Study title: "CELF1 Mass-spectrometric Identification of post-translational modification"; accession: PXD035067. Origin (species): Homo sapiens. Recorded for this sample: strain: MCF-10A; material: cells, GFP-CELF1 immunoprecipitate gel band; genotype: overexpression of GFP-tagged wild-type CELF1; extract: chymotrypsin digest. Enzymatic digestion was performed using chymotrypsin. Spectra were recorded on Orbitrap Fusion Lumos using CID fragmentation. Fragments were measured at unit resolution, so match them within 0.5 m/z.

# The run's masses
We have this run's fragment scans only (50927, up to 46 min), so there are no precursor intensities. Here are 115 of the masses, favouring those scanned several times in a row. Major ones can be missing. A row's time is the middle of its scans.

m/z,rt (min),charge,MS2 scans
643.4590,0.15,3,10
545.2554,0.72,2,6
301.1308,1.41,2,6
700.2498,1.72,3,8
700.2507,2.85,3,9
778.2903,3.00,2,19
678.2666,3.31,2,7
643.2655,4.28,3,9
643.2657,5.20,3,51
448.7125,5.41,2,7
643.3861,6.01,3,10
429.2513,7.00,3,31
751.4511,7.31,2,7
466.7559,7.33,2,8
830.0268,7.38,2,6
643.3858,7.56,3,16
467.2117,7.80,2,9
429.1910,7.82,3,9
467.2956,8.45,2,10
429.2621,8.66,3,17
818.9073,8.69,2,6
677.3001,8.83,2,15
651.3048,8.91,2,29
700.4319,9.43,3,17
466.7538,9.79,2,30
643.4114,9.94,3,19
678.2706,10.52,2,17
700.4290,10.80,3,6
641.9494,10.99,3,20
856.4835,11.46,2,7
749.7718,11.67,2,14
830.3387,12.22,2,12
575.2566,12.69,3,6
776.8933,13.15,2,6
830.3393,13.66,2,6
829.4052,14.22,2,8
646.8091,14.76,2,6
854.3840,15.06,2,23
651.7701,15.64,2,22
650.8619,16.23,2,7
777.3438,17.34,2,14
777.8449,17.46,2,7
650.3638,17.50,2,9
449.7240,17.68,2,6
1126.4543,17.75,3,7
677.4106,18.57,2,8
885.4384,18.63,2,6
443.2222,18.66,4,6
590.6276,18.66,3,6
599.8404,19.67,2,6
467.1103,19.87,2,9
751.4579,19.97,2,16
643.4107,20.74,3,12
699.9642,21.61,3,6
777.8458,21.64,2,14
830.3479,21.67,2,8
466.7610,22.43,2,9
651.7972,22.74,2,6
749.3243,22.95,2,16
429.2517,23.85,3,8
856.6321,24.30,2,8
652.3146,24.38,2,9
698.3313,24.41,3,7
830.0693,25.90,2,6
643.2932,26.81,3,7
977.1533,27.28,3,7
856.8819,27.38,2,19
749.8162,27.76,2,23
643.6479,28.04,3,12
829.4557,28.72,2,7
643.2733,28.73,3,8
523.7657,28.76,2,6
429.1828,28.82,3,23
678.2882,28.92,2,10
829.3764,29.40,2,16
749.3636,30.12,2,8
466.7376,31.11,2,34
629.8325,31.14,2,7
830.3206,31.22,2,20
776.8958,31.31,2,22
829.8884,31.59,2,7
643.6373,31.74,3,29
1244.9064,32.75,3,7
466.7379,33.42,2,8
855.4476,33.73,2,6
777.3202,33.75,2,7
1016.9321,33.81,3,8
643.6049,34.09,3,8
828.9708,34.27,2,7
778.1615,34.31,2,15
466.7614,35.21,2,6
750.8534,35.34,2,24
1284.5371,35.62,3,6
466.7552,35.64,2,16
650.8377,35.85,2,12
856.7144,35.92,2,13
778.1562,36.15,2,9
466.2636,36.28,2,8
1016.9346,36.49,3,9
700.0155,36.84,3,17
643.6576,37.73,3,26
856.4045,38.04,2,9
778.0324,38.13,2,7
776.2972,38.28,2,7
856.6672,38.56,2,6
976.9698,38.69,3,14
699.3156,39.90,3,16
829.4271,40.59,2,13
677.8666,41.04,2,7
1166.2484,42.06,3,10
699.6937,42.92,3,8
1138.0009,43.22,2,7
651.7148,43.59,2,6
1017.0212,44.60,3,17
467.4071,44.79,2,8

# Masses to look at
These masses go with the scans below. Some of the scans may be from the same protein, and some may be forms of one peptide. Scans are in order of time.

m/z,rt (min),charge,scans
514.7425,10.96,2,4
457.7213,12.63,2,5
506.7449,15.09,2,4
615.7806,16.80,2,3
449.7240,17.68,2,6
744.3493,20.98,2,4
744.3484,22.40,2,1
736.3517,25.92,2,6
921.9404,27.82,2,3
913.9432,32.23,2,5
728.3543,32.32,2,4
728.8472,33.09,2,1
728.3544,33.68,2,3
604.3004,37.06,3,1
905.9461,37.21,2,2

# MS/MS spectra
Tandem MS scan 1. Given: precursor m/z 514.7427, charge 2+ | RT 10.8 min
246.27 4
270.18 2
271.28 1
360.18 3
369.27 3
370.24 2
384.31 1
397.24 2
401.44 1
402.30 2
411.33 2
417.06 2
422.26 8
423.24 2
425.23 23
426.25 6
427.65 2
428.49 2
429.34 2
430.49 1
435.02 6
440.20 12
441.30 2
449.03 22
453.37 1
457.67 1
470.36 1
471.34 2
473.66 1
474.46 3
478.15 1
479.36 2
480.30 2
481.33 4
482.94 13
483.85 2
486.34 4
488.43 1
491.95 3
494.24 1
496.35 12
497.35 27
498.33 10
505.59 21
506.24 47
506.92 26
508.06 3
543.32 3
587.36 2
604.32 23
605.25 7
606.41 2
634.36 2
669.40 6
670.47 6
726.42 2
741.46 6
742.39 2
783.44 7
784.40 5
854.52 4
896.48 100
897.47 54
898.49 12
Fragment matches: 246.27 y2+; 360.18 y4+; 604.32 y6+; 741.46 y7+; 854.52 y8+; 425.23 b4+; 669.40 b6+; 726.42 b7+; 783.44 b8+; 896.48 b9+; 449.03 b9++; 587.36 y6-NH3+; 397.24 a4+; 506.24 parent-H2O++; 426.25 b4+ isotope; 605.25 y6+ isotope; 742.39 y7+ isotope; 897.47 b9+ isotope
Peptide candidates:
1) SSLHPM[+15.9949]GGLN 99%

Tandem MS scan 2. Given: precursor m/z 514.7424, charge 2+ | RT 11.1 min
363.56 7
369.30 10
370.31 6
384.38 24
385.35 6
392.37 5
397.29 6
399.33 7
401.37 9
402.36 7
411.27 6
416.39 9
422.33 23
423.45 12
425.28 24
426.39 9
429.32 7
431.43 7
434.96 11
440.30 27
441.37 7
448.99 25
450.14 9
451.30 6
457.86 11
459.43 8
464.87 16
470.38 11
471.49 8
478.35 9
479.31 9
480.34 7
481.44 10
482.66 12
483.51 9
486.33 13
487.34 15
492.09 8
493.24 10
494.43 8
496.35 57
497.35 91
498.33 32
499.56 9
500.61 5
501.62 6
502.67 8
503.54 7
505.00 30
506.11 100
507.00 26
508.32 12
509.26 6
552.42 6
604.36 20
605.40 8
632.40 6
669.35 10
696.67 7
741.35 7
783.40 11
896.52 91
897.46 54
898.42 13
Same precursor as scan 1 and at about the same time. Shared peaks include that scan's b4+, b6+, b8+, b9+, y6+ and y7+.
Fragment matches: 604.36 y6+; 741.35 y7+; 425.28 b4+; 669.35 b6+; 783.40 b8+; 896.52 b9+; 397.29 a4+; 506.11 parent-H2O++; 426.39 b4+ isotope; 605.40 y6+ isotope; 897.46 b9+ isotope
Peptide candidates:
1) SSLHPM[+15.9949]GGLN 99%

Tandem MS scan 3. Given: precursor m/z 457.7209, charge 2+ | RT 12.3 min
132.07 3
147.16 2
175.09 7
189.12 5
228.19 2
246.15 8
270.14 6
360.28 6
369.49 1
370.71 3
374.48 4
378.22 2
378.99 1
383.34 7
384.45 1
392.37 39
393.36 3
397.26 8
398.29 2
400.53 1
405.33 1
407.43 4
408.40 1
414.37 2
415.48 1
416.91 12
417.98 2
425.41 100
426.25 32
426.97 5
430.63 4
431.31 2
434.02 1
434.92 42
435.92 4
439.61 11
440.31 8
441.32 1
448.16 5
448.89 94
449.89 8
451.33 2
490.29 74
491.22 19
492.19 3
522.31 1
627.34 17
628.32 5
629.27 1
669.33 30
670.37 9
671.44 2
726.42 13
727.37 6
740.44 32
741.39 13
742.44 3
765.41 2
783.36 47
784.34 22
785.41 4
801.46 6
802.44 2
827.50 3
Against scan 2, the neutral mass is about 114.04 Da lighter. The peaks in common include scan 2's b4+, b6+ and b8+. Shifted by that mass: that scan's y6+ to 490.29 (y5+ here), y7+ to 627.34 (y6+ here).
Fragment matches: 132.07 y1+; 189.12 y2+; 246.15 y3+; 490.29 y5+; 627.34 y6+; 740.44 y7+; 370.71 y7++; 827.50 y8+; 414.37 y8++; 175.09 b2+; 425.41 b4+; 522.31 b5+; 669.33 b6+; 726.42 b7+; 783.36 b8+; 392.37 b8++; 270.14 b3-H2O+; 147.16 a2+; 397.26 a4+; 448.89 parent-H2O++; 426.25 b4+ isotope; 491.22 y5+ isotope; 628.32 y6+ isotope; 670.37 b6+ isotope; 727.37 b7+ isotope; 741.39 y7+ isotope; 784.34 b8+ isotope
Peptide candidates:
1) SSLHPM[+15.9949]GGL 99%

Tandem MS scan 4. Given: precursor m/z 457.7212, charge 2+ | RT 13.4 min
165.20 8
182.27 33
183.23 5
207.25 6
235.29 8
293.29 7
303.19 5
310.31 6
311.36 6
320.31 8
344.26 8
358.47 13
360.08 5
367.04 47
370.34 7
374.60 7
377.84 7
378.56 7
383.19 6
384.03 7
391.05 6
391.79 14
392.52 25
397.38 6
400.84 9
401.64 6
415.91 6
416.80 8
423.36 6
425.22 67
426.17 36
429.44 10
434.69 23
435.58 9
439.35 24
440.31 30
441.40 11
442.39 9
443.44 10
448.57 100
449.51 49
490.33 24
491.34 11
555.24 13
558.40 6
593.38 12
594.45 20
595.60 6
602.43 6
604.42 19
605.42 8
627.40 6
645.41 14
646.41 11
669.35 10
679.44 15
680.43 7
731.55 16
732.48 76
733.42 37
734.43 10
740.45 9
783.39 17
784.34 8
Same precursor as scan 3. Recurring here: scan 3's b4+, b6+, b8+, y5+, y6+ and y7+.
Fragment matches: 490.33 y5+; 627.40 y6+; 740.45 y7+; 425.22 b4+; 669.35 b6+; 783.39 b8+; 448.57 parent-H2O++; 784.34 b8+ isotope
Peptide candidates:
1) SSLHPM[+15.9949]GGL 99%

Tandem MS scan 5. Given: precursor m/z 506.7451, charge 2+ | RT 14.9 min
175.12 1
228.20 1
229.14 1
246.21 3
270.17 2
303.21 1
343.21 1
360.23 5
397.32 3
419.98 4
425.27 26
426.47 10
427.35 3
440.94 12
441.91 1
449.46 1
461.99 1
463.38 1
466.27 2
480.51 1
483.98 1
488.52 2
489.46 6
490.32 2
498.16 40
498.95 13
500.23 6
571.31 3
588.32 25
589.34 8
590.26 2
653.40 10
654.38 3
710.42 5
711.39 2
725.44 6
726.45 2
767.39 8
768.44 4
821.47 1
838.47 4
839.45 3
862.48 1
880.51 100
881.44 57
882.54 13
Relative to scan 2, this peptide measures about 15.99 Da lighter. Recurring here: that scan's b4+. Shifted by that mass: that scan's b6+ to 653.40, b8+ to 767.39, b9+ to 880.51, y6+ to 588.32, y7+ to 725.44.
Fragment matches: 246.21 y2+; 303.21 y3+; 360.23 y4+; 588.32 y6+; 725.44 y7+; 838.47 y8+; 419.98 y8++; 425.27 b4+; 653.40 b6+; 710.42 b7+; 767.39 b8+; 880.51 b9+; 440.94 b9++; 571.31 y6-NH3+; 270.17 b3-H2O+; 862.48 b9-H2O+; 397.32 a4+; 498.16 parent-H2O++; 589.34 y6+ isotope; 654.38 b6+ isotope; 711.39 b7+ isotope; 726.45 y7+ isotope; 768.44 b8+ isotope; 839.45 y8+ isotope; 881.44 b9+ isotope
Peptide candidates:
1) SSLHPMGGLN 99%

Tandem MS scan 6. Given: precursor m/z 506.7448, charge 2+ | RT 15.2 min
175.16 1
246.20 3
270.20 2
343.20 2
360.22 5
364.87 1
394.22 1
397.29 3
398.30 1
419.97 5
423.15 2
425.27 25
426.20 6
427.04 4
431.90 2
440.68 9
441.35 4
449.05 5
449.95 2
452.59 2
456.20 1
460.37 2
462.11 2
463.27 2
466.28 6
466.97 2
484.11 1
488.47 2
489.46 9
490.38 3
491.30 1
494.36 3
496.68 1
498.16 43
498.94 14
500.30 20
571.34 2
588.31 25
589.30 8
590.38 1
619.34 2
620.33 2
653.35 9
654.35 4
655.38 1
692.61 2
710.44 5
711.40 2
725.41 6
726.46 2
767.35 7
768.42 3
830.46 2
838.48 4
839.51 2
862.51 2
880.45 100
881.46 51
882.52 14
The same precursor as scan 5 and at about the same time. The peaks in common include scan 5's b9+, b9++, y2+, y4+, y6+, y7+, y8+ and y8++.
Fragment matches: 246.20 y2+; 360.22 y4+; 588.31 y6+; 725.41 y7+; 838.48 y8+; 419.97 y8++; 425.27 b4+; 653.35 b6+; 710.44 b7+; 767.35 b8+; 880.45 b9+; 440.68 b9++; 397.29 a4+; 494.36 a5+; 498.16 parent-H2O++; 426.20 b4+ isotope; 589.30 y6+ isotope; 654.35 b6+ isotope; 711.40 b7+ isotope; 726.46 y7+ isotope; 768.42 b8+ isotope; 839.51 y8+ isotope; 881.46 b9+ isotope
Peptide candidates:
1) SSLHPMGGLN 99%

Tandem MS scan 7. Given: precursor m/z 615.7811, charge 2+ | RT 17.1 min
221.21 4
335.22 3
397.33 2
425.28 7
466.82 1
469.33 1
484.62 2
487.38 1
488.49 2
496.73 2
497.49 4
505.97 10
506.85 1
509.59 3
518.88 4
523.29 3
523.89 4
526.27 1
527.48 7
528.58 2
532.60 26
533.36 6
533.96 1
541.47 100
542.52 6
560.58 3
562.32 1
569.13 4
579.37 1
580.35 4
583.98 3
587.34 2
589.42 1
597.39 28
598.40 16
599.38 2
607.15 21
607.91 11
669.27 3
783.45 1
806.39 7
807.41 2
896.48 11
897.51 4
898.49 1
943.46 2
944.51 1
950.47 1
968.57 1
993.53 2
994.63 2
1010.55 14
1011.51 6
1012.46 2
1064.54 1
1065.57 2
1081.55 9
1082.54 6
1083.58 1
Relative to scan 1, the neutral mass is about 202.08 Da heavier. Shared peaks include scan 1's b4+, b6+ and b9+. Shifted by that mass: scan 1's y6+ to 806.39 (y8+ here), y7+ to 943.46 (y9+ here).
Fragment matches: 221.21 y2+; 335.22 y3+; 806.39 y8+; 943.46 y9+; 425.28 b4+; 669.27 b6+; 896.48 b9+; 1010.55 b10+; 505.97 b10++; 1081.55 b11+; 541.47 b11++; 607.15 parent-H2O++; 807.41 y8+ isotope; 897.51 b9+ isotope; 944.51 y9+ isotope; 1011.51 b10+ isotope; 1082.54 b11+ isotope
Peptide candidates:
1) SSLHPM[+15.9949]GGLNAM 99%

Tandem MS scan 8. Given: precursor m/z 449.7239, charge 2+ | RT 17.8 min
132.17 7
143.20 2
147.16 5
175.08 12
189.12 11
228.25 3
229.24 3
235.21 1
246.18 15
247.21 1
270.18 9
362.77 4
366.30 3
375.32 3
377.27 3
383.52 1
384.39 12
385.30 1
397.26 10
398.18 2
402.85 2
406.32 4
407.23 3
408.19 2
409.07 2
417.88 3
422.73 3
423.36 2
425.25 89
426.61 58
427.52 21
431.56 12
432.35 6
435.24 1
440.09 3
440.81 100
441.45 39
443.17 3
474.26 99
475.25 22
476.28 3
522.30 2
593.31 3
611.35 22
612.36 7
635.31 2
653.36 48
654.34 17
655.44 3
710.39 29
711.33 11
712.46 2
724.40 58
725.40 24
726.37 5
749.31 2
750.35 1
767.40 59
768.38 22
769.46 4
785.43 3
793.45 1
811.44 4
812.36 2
Against scan 3, the neutral mass is about 15.99 Da lighter. The peaks in common include that scan's b2+, b4+, b5+, y1+, y2+ and y3+. Shifted by that mass, divided by the ion's charge: scan 3's b6+ to 653.36, b7+ to 710.39, b8+ to 767.40, b8++ to 384.39, y5+ to 474.26.
Fragment matches: 132.17 y1+; 189.12 y2+; 246.18 y3+; 377.27 y4+; 474.26 y5+; 611.35 y6+; 724.40 y7+; 362.77 y7++; 811.44 y8+; 406.32 y8++; 175.08 b2+; 425.25 b4+; 522.30 b5+; 653.36 b6+; 710.39 b7+; 767.40 b8+; 384.39 b8++; 228.25 y3-H2O+; 593.31 y6-H2O+; 793.45 y8-H2O+; 270.18 b3-H2O+; 635.31 b6-H2O+; 749.31 b8-H2O+; 147.16 a2+; 397.26 a4+ or y8-H2O++; 440.81 parent-H2O++; 475.25 y5+ isotope; 612.36 y6+ isotope; 654.34 b6+ isotope; 711.33 b7+ isotope; 725.40 y7+ isotope; 750.35 b8-H2O+ isotope; 768.38 b8+ isotope; 812.36 y8+ isotope
Peptide candidates:
1) SSLHPMGGL 99%

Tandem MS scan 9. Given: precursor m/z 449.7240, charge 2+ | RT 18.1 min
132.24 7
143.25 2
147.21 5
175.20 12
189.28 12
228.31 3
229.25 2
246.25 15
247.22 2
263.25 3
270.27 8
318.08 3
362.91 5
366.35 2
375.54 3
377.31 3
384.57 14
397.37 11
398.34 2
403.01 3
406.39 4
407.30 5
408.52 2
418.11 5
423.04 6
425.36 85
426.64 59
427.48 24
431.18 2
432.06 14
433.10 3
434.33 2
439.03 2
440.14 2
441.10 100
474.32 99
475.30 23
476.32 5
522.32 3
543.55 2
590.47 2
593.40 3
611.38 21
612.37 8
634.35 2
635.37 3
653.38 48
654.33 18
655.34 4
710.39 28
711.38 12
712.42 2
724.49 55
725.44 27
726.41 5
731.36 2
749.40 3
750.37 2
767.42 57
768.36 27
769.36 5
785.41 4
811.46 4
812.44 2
The same precursor as scan 8 and at about the same time. The peaks in common include scan 8's y3+, y4+, y5+, y6+, y7+, y7++, y8+ and y8++.
Fragment matches: 132.24 y1+; 189.28 y2+; 246.25 y3+; 377.31 y4+; 474.32 y5+; 611.38 y6+; 724.49 y7+; 362.91 y7++; 811.46 y8+; 406.39 y8++; 175.20 b2+; 425.36 b4+; 522.32 b5+; 653.38 b6+; 710.39 b7+; 767.42 b8+; 228.31 y3-H2O+; 593.40 y6-H2O+; 270.27 b3-H2O+; 407.30 b4-H2O+; 635.37 b6-H2O+; 749.40 b8-H2O+; 147.21 a2+; 397.37 y8-H2O++ or a4+; 441.10 parent-H2O++; 475.30 y5+ isotope; 612.37 y6+ isotope; 654.33 b6+ isotope; 711.38 b7+ isotope; 725.44 y7+ isotope; 768.36 b8+ isotope; 812.44 y8+ isotope
Peptide candidates:
1) SSLHPMGGL 99%

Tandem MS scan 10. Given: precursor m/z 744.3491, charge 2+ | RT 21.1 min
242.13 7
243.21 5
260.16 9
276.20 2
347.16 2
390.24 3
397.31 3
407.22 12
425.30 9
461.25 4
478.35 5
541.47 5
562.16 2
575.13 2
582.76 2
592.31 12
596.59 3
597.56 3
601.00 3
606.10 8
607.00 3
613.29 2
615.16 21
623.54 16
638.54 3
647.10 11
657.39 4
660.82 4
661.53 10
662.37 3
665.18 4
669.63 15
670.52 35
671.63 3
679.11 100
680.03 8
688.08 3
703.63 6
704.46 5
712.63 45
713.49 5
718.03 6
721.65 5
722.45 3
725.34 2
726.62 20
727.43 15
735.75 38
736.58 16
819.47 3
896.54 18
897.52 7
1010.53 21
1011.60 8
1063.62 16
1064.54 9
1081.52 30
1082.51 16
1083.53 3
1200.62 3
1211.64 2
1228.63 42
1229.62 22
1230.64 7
Relative to scan 7, the neutral mass is about 257.14 Da heavier. Recurring here: scan 7's b4+, b6+, b9+, b10+ and b11+. Shifted by that mass: scan 7's y2+ to 478.35 (y4+ here), y3+ to 592.31 (y5+ here).
Fragment matches: 478.35 y4+; 592.31 y5+; 819.47 y8+; 601.00 y11++; 657.39 y12++; 425.30 b4+; 669.63 b6+; 726.62 b7+; 896.54 b9+; 1010.53 b10+; 1081.52 b11+; 1228.63 b12+; 615.16 b12++; 679.11 b13++; 242.13 y2-H2O+; 390.24 y3-NH3+; 461.25 y4-NH3+; 1211.64 b12-NH3+; 397.31 a4+; 260.16 y2+ or a3+; 407.22 y3+ or b4-H2O+; 1063.62 y10+ or b11-H2O+; 735.75 parent-H2O++; 897.52 b9+ isotope; 1011.60 b10+ isotope; 1082.51 b11+ isotope; 1229.62 b12+ isotope
Peptide candidates:
1) SSLHPM[+15.9949]GGLNAM[+15.9949]QL 99%

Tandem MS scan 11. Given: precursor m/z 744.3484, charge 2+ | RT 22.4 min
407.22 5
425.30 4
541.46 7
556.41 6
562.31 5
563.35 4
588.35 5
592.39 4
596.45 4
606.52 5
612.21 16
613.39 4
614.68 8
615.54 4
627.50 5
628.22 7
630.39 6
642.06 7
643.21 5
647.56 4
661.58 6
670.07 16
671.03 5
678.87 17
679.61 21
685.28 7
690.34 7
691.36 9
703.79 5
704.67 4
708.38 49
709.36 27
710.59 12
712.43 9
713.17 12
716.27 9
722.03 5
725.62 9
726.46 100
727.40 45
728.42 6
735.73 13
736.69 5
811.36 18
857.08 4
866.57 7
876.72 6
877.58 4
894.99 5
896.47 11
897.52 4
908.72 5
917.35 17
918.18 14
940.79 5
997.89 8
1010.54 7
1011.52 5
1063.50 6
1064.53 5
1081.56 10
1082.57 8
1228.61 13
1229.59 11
The same precursor as scan 10. Shared peaks include scan 10's b4+, b7+, b9+, b10+, b11+, b12+, b13++ and y5+.
Fragment matches: 592.39 y5+; 425.30 b4+; 726.46 b7+; 896.47 b9+; 1010.54 b10+; 1081.56 b11+; 1228.61 b12+; 678.87 b13++; 708.38 b7-H2O+; 735.73 parent-H2O++; 709.36 b7-H2O+ isotope; 727.40 b7+ isotope; 897.52 b9+ isotope; 1011.52 b10+ isotope; 1082.57 b11+ isotope; 1229.59 b12+ isotope
Peptide candidates:
1) SSLHPM[+15.9949]GGLNAM[+15.9949]QL 98%

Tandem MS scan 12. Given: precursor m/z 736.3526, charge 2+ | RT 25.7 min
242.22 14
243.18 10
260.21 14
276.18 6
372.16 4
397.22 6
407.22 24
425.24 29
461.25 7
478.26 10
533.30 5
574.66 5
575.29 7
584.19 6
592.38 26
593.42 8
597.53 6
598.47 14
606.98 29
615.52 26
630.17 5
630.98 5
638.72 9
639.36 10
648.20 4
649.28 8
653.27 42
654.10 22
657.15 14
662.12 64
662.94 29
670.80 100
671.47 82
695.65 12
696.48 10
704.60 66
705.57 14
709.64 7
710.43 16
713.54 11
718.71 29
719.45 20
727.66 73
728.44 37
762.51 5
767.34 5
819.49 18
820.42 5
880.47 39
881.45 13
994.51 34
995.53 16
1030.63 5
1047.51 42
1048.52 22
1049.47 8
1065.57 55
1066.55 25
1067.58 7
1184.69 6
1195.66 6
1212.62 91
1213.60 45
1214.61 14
Against scan 11, this peptide measures about 15.99 Da lighter. Shared peaks include that scan's b4+ and y5+. Shifted by that mass: scan 11's b7+ to 710.43, b9+ to 880.47, b10+ to 994.51, b11+ to 1065.57, b12+ to 1212.62.
Fragment matches: 478.26 y4+; 592.38 y5+; 762.51 y7+; 819.49 y8+; 1047.51 y10+; 649.28 y12++; 425.24 b4+; 653.27 b6+; 710.43 b7+; 767.34 b8+; 880.47 b9+; 994.51 b10+; 1065.57 b11+; 533.30 b11++; 1212.62 b12+; 606.98 b12++; 670.80 b13++; 242.22 y2-H2O+; 461.25 y4-NH3+; 575.29 y5-NH3+; 1030.63 y10-NH3+; 1195.66 b12-NH3+; 397.22 a4+; 260.21 y2+ or a3+; 407.22 y3+ or b4-H2O+; 727.66 parent-H2O++; 593.42 y5+ isotope; 654.10 b6+ isotope; 820.42 y8+ isotope; 881.45 b9+ isotope; 995.53 b10+ isotope; 1066.55 b11+ isotope; 1213.60 b12+ isotope
Peptide candidates:
1) SSLHPMGGLNAM[+15.9949]QL 99%

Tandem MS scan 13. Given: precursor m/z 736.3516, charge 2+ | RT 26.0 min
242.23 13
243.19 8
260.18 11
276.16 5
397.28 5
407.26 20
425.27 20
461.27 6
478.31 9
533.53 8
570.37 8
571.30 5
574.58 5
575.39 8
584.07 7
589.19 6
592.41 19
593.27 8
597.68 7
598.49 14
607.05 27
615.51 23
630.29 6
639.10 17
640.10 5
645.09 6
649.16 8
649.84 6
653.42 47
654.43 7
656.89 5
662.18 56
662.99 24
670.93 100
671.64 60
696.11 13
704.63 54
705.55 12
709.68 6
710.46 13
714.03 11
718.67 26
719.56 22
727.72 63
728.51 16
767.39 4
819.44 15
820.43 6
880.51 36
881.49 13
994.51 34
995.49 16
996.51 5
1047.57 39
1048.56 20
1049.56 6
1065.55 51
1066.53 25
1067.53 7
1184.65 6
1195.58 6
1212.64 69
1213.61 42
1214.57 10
The same precursor as scan 12 and at about the same time. Shared peaks include that scan's b11+, b12+, b12++, b13++, y4+, y5+, y8+ and y10+.
Fragment matches: 478.31 y4+; 592.41 y5+; 819.44 y8+; 1047.57 y10+; 425.27 b4+; 653.42 b6+; 710.46 b7+; 767.39 b8+; 880.51 b9+; 994.51 b10+; 1065.55 b11+; 1212.64 b12+; 607.05 b12++; 670.93 b13++; 242.23 y2-H2O+; 461.27 y4-NH3+; 575.39 y5-NH3+; 1195.58 b12-NH3+; 397.28 a4+; 260.18 y2+ or a3+; 407.26 y3+ or b4-H2O+; 727.72 parent-H2O++; 593.27 y5+ isotope; 654.43 b6+ isotope; 820.43 y8+ isotope; 881.49 b9+ isotope; 995.49 b10+ isotope; 1066.53 b11+ isotope; 1213.61 b12+ isotope
Peptide candidates:
1) SSLHPMGGLNAM[+15.9949]QL 99%

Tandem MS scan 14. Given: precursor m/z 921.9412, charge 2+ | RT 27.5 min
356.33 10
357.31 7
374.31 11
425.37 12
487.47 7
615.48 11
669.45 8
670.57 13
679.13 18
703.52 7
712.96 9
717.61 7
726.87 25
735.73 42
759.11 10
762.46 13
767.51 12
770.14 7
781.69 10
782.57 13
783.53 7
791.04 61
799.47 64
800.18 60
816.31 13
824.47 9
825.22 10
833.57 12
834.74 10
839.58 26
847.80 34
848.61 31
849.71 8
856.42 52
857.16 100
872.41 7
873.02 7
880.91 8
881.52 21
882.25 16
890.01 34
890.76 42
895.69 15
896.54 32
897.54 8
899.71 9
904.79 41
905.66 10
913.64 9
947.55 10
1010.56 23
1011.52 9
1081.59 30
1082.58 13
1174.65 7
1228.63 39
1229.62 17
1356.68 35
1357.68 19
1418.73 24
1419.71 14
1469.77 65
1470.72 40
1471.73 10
Relative to scan 10, this peptide measures about 355.18 Da heavier. The peaks in common include that scan's b4+, b6+, b9+, b10+, b11+ and b12+. Moved by the same mass, divided by the ion's charge: scan 10's b13++ to 856.42 (b16++ here), y4+ to 833.57 (y7+ here), y5+ to 947.55 (y8+ here), y8+ to 1174.65 (y11+ here).
Fragment matches: 374.31 y3+; 487.47 y4+; 615.48 y5+; 762.46 y6+; 833.57 y7+; 947.55 y8+; 1174.65 y11+; 1418.73 y13+; 425.37 b4+; 669.45 b6+; 896.54 b9+; 1010.56 b10+; 1081.59 b11+; 1228.63 b12+; 1356.68 b13+; 1469.77 b14+; 799.47 b15++; 856.42 b16++; 356.33 y3-H2O+; 897.54 b9+ isotope; 1011.52 b10+ isotope; 1082.58 b11+ isotope; 1229.62 b12+ isotope; 1357.68 b13+ isotope; 1419.71 y13+ isotope; 1470.72 b14+ isotope
Peptide candidates:
1) SSLHPM[+15.9949]GGLNAM[+15.9949]QLQNL 99%

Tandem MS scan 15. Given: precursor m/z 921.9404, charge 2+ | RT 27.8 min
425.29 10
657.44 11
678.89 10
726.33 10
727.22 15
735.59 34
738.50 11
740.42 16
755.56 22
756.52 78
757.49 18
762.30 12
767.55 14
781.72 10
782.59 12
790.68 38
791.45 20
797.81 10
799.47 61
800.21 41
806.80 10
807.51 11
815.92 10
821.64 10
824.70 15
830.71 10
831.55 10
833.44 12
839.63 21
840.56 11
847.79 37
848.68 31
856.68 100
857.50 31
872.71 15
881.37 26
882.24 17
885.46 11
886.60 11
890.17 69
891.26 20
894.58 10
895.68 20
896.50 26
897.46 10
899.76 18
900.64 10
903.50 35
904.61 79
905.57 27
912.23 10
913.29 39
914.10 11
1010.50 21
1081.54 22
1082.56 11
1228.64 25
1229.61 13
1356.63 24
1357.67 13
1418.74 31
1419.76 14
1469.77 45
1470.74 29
Same precursor as scan 14 and at about the same time. The peaks in common include that scan's b12+, b13+, b14+, b15++, b16++, y6+, y7+ and y13+.
Fragment matches: 762.30 y6+; 833.44 y7+; 1418.74 y13+; 425.29 b4+; 726.33 b7+; 896.50 b9+; 1010.50 b10+; 1081.54 b11+; 1228.64 b12+; 1356.63 b13+; 678.89 b13++; 1469.77 b14+; 735.59 b14++; 799.47 b15++; 856.68 b16++; 913.29 parent-H2O++; 897.46 b9+ isotope; 1082.56 b11+ isotope; 1229.61 b12+ isotope; 1357.67 b13+ isotope; 1419.76 y13+ isotope; 1470.74 b14+ isotope
Peptide candidates:
1) SSLHPM[+15.9949]GGLNAM[+15.9949]QLQNL 98%

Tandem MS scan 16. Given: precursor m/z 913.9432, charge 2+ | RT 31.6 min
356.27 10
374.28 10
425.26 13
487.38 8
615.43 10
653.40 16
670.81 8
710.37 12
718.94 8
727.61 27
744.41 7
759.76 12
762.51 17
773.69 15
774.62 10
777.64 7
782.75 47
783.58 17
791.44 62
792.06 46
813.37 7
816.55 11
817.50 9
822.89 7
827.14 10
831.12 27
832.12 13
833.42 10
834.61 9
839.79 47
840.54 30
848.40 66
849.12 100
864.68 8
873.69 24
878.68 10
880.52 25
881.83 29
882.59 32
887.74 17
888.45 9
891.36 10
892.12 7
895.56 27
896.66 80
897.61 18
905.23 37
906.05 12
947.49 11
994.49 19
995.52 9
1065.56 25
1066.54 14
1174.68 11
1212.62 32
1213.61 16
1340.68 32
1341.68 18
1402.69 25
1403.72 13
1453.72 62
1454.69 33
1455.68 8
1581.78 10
Against scan 15, the neutral mass is about 15.99 Da lighter. The peaks in common include that scan's b4+, y6+ and y7+. Moved by the same mass: that scan's b7+ to 710.37, b9+ to 880.52, b10+ to 994.49, b11+ to 1065.56, b12+ to 1212.62.
Fragment matches: 374.28 y3+; 487.38 y4+; 615.43 y5+; 762.51 y6+; 833.42 y7+; 947.49 y8+; 1174.68 y11+; 1402.69 y13+; 827.14 y15++; 425.26 b4+; 653.40 b6+; 710.37 b7+; 880.52 b9+; 994.49 b10+; 1065.56 b11+; 1212.62 b12+; 1340.68 b13+; 670.81 b13++; 1453.72 b14+; 727.61 b14++; 1581.78 b15+; 791.44 b15++; 848.40 b16++; 356.27 y3-H2O+; 744.41 y6-H2O+; 905.23 parent-H2O++; 995.52 b10+ isotope; 1066.54 b11+ isotope; 1213.61 b12+ isotope; 1341.68 b13+ isotope; 1403.72 y13+ isotope; 1454.69 b14+ isotope
Peptide candidates:
1) SSLHPMGGLNAM[+15.9949]QLQNL 99%

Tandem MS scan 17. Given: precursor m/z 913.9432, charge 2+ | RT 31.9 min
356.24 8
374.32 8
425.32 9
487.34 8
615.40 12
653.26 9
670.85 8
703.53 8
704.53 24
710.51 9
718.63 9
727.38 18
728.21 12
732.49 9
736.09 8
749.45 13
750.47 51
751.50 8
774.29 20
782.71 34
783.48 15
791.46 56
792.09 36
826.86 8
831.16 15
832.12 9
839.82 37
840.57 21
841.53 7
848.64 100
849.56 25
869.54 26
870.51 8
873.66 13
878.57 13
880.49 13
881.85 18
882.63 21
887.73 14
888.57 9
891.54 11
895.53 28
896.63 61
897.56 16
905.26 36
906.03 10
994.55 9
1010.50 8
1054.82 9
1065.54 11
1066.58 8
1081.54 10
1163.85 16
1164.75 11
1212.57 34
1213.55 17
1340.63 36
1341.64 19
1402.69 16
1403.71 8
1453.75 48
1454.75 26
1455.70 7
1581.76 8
The same precursor as scan 16 and at about the same time. A modification may sit on another residue here, which would move the fragments between the two sites. The peaks in common include that scan's b15+, b15++, b16++, y3+, y4+, y5+, y13+ and y15++.
Fragment matches: 374.32 y3+; 487.34 y4+; 615.40 y5+; 1402.69 y13+; 826.86 y15++; 425.32 b4+; 896.63 b9+; 1010.50 b10+; 1081.54 b11+; 1212.57 b12+; 1340.63 b13+; 670.85 b13++; 1453.75 b14+; 727.38 b14++; 1581.76 b15+; 791.46 b15++; 848.64 b16++; 356.24 y3-H2O+; 905.26 parent-H2O++; 897.56 b9+ isotope; 1213.55 b12+ isotope; 1341.64 b13+ isotope; 1403.71 y13+ isotope; 1454.75 b14+ isotope
Peptide candidates:
1) SSLHPM[+15.9949]GGLNAMQLQNL 75%
2) SSLHPMGGLNAM[+15.9949]QLQNL 20%
Localization is not certain.

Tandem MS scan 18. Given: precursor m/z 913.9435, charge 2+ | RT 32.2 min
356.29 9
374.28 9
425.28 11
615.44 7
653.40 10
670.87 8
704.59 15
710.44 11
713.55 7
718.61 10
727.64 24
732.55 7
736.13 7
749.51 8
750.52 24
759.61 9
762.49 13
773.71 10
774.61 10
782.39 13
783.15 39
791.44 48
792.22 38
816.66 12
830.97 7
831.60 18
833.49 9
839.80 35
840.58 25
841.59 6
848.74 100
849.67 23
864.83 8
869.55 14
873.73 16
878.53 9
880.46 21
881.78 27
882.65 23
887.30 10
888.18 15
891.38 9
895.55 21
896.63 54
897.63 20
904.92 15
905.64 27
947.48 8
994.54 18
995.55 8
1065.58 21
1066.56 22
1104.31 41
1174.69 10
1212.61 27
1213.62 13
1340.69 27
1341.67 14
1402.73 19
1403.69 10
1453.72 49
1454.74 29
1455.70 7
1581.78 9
Same precursor as scan 16. The peaks in common include scan 16's b16++, y3+, y5+, y6+, y7+, y8+, y11+ and y13+.
Fragment matches: 374.28 y3+; 615.44 y5+; 762.49 y6+; 833.49 y7+; 947.48 y8+; 1174.69 y11+; 1402.73 y13+; 425.28 b4+; 653.40 b6+; 710.44 b7+; 880.46 b9+; 994.54 b10+; 1065.58 b11+; 1212.61 b12+; 1340.69 b13+; 670.87 b13++; 1453.72 b14+; 727.64 b14++; 1581.78 b15+; 791.44 b15++; 848.74 b16++; 356.29 y3-H2O+; 749.51 b8-H2O+; 904.92 parent-H2O++; 995.55 b10+ isotope; 1213.62 b12+ isotope; 1341.67 b13+ isotope; 1403.69 y13+ isotope; 1454.74 b14+ isotope
Peptide candidates:
1) SSLHPMGGLNAM[+15.9949]QLQNL 99%

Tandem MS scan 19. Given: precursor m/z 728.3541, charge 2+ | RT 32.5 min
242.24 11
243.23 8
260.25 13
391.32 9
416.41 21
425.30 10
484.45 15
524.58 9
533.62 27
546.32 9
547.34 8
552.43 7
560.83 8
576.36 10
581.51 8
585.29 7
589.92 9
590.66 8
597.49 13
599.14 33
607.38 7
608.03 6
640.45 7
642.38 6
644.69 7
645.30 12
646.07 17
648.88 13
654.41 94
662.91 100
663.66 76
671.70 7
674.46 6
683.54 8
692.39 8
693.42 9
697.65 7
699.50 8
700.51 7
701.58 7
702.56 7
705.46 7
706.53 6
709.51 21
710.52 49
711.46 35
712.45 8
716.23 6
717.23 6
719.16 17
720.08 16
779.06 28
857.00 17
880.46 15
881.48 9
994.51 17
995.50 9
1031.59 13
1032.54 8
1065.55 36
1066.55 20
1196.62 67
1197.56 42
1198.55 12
Compared with scan 13, this peptide measures about 15.99 Da lighter. The peaks in common include scan 13's b4+, b7+, b9+, b10+ and b11+. Moved by the same mass, divided by the ion's charge: that scan's b12+ to 1196.62, b12++ to 599.14, b13++ to 662.91, y5+ to 576.36, y10+ to 1031.59.
Fragment matches: 391.32 y3+; 576.36 y5+; 1031.59 y10+; 425.30 b4+; 710.52 b7+; 880.46 b9+; 994.51 b10+; 1065.55 b11+; 1196.62 b12+; 599.14 b12++; 662.91 b13++; 242.24 y2-H2O+; 692.39 b7-H2O+; 260.25 y2+ or a3+; 881.48 b9+ isotope; 995.50 b10+ isotope; 1032.54 y10+ isotope; 1066.55 b11+ isotope; 1197.56 b12+ isotope
Peptide candidates:
1) SSLHPMGGLNAMQL 99%

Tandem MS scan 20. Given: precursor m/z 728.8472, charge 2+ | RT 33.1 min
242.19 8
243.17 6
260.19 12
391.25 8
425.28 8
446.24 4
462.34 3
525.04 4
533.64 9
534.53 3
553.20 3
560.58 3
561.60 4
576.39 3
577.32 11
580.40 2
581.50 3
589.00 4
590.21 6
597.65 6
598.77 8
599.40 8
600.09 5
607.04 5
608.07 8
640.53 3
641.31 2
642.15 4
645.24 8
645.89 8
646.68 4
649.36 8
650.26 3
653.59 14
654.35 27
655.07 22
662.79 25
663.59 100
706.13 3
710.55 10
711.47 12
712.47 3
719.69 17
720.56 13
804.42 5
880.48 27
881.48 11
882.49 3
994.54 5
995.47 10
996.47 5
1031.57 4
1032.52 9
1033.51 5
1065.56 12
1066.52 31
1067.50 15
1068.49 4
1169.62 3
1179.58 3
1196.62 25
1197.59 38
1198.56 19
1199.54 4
Relative to scan 19, the neutral mass is about 0.99 Da heavier. The peaks in common include that scan's b4+, b9+ and y3+.
Fragment matches: 391.25 y3+; 462.34 y4+; 577.32 y5+; 804.42 y8+; 1032.52 y10+; 425.28 b4+; 880.48 b9+; 995.47 b10+; 1066.52 b11+; 1197.59 b12+; 663.59 b13++; 242.19 y2-H2O+; 1179.58 b12-H2O+; 260.19 y2+ or a3+; 881.48 b9+ isotope; 996.47 b10+ isotope; 1033.51 y10+ isotope; 1067.50 b11+ isotope; 1198.56 b12+ isotope
Peptide candidates:
1) SSLHPMGGLN[+0.9840]AMQL 95%

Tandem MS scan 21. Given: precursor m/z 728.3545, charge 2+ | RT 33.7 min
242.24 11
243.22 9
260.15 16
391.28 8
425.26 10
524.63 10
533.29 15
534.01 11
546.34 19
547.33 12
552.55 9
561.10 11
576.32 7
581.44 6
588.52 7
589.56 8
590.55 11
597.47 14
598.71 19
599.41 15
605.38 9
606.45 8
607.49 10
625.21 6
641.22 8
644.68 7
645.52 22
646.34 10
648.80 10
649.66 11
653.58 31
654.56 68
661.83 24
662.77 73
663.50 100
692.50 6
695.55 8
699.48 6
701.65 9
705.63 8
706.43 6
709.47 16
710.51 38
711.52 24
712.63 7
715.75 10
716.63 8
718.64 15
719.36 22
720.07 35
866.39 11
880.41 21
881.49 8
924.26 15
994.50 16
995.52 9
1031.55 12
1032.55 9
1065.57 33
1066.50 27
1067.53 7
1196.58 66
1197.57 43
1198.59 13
The same precursor as scan 19. The peaks in common include that scan's b9+, b10+, b11+, b12+, b13++, y3+, y5+ and y10+.
Fragment matches: 391.28 y3+; 576.32 y5+; 1031.55 y10+; 641.22 y12++; 425.26 b4+; 710.51 b7+; 880.41 b9+; 994.50 b10+; 1065.57 b11+; 533.29 b11++; 1196.58 b12+; 662.77 b13++; 242.24 y2-H2O+; 625.21 a6+; 260.15 y2+ or a3+; 719.36 parent-H2O++; 881.49 b9+ isotope; 995.52 b10+ isotope; 1032.55 y10+ isotope; 1066.50 b11+ isotope; 1197.57 b12+ isotope
Peptide candidates:
1) SSLHPMGGLNAMQL 99%

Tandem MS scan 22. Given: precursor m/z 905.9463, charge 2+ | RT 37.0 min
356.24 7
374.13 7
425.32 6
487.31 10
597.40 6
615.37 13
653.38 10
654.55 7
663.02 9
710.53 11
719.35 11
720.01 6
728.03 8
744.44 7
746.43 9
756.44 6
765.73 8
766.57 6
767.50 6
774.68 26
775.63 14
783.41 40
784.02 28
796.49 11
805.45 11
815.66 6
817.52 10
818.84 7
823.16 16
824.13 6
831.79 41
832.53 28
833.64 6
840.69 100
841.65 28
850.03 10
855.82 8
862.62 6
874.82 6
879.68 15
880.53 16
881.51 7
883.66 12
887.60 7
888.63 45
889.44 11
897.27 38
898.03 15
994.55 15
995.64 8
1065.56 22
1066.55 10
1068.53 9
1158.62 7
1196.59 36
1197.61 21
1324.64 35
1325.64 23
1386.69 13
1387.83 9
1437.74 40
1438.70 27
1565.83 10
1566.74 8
Relative to scan 16, the neutral mass is about 15.99 Da lighter. The peaks in common include that scan's b4+, b6+, b9+, b10+, b11+, y3+, y4+ and y5+. Moved by the same mass, divided by the ion's charge: that scan's b12+ to 1196.59, b13+ to 1324.64, b13++ to 663.02, b14+ to 1437.74, b14++ to 719.35.
Fragment matches: 374.13 y3+; 487.31 y4+; 615.37 y5+; 746.43 y6+; 817.52 y7+; 1158.62 y11+; 1386.69 y13+; 818.84 y15++; 425.32 b4+; 653.38 b6+; 880.53 b9+; 994.55 b10+; 1065.56 b11+; 1196.59 b12+; 1324.64 b13+; 663.02 b13++; 1437.74 b14+; 719.35 b14++; 1565.83 b15+; 783.41 b15++; 840.69 b16++; 356.24 y3-H2O+; 597.40 y5-H2O+; 710.53 b7+ or b14-H2O++; 897.27 parent-H2O++; 881.51 b9+ isotope; 995.64 b10+ isotope; 1066.55 b11+ isotope; 1197.61 b12+ isotope; 1325.64 b13+ isotope; 1387.83 y13+ isotope; 1438.70 b14+ isotope; 1566.74 b15+ isotope
Peptide candidates:
1) SSLHPMGGLNAMQLQNL 99%

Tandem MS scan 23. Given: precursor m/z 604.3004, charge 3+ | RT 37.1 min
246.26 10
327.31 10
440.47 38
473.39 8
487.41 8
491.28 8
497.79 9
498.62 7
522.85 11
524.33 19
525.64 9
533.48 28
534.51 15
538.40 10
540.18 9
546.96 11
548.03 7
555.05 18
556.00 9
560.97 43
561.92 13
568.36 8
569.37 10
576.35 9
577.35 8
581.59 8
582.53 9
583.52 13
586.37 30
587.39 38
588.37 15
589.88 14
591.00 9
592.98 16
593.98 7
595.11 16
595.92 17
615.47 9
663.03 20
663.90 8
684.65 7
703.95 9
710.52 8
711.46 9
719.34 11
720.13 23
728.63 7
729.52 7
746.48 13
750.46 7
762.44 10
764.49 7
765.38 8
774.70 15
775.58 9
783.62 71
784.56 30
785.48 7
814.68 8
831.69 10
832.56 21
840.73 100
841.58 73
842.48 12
The same neutral mass as scan 22, in a different charge state and at about the same time. Shared peaks include that scan's b13++, b14++, b15++, b16++, y4+, y5+ and y6+.
Fragment matches: 246.26 y2+; 487.41 y4+; 615.47 y5+; 746.48 y6+; 762.44 y14++; 327.31 b6++; 440.47 b9++; 497.79 b10++; 533.48 b11++; 663.03 b13++; 719.34 b14++; 783.62 b15++; 840.73 b16++
Peptide candidates:
1) SSLHPMGGLNAMQLQNL 99%

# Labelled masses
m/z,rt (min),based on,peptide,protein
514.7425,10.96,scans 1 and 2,SSLHPM[+15.9949]GGLN,CELF1
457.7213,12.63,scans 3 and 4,SSLHPM[+15.9949]GGL,CELF1
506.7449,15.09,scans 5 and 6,SSLHPMGGLN,CELF1
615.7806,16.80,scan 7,SSLHPM[+15.9949]GGLNAM,CELF1
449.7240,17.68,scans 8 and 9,SSLHPMGGL,CELF1
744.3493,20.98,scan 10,SSLHPM[+15.9949]GGLNAM[+15.9949]QL,CELF1
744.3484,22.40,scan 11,SSLHPM[+15.9949]GGLNAM[+15.9949]QL,CELF1
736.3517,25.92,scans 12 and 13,SSLHPMGGLNAM[+15.9949]QL,CELF1
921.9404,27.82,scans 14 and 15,SSLHPM[+15.9949]GGLNAM[+15.9949]QLQNL,CELF1
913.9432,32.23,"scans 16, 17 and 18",SSLHPMGGLNAM[+15.9949]QLQNL,CELF1
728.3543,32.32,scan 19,SSLHPMGGLNAMQL,CELF1
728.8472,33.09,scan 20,SSLHPMGGLN[+0.9840]AMQL,CELF1
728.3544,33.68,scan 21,SSLHPMGGLNAMQL,CELF1
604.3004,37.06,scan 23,SSLHPMGGLNAMQLQNL,CELF1
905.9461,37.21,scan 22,SSLHPMGGLNAMQLQNL,CELF1

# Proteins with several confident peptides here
- Scans 1, 2, 3, 4, 5, 6, 7, 8, 9, 10, 11, 12, 13, 14, 15, 16, 17, 18, 19, 20, 21, 22 and 23: 5 peptides of CUGBP Elav-like family member 1 (CELF1, Q92879). These scans cover residues 248-264 of its 486 residues.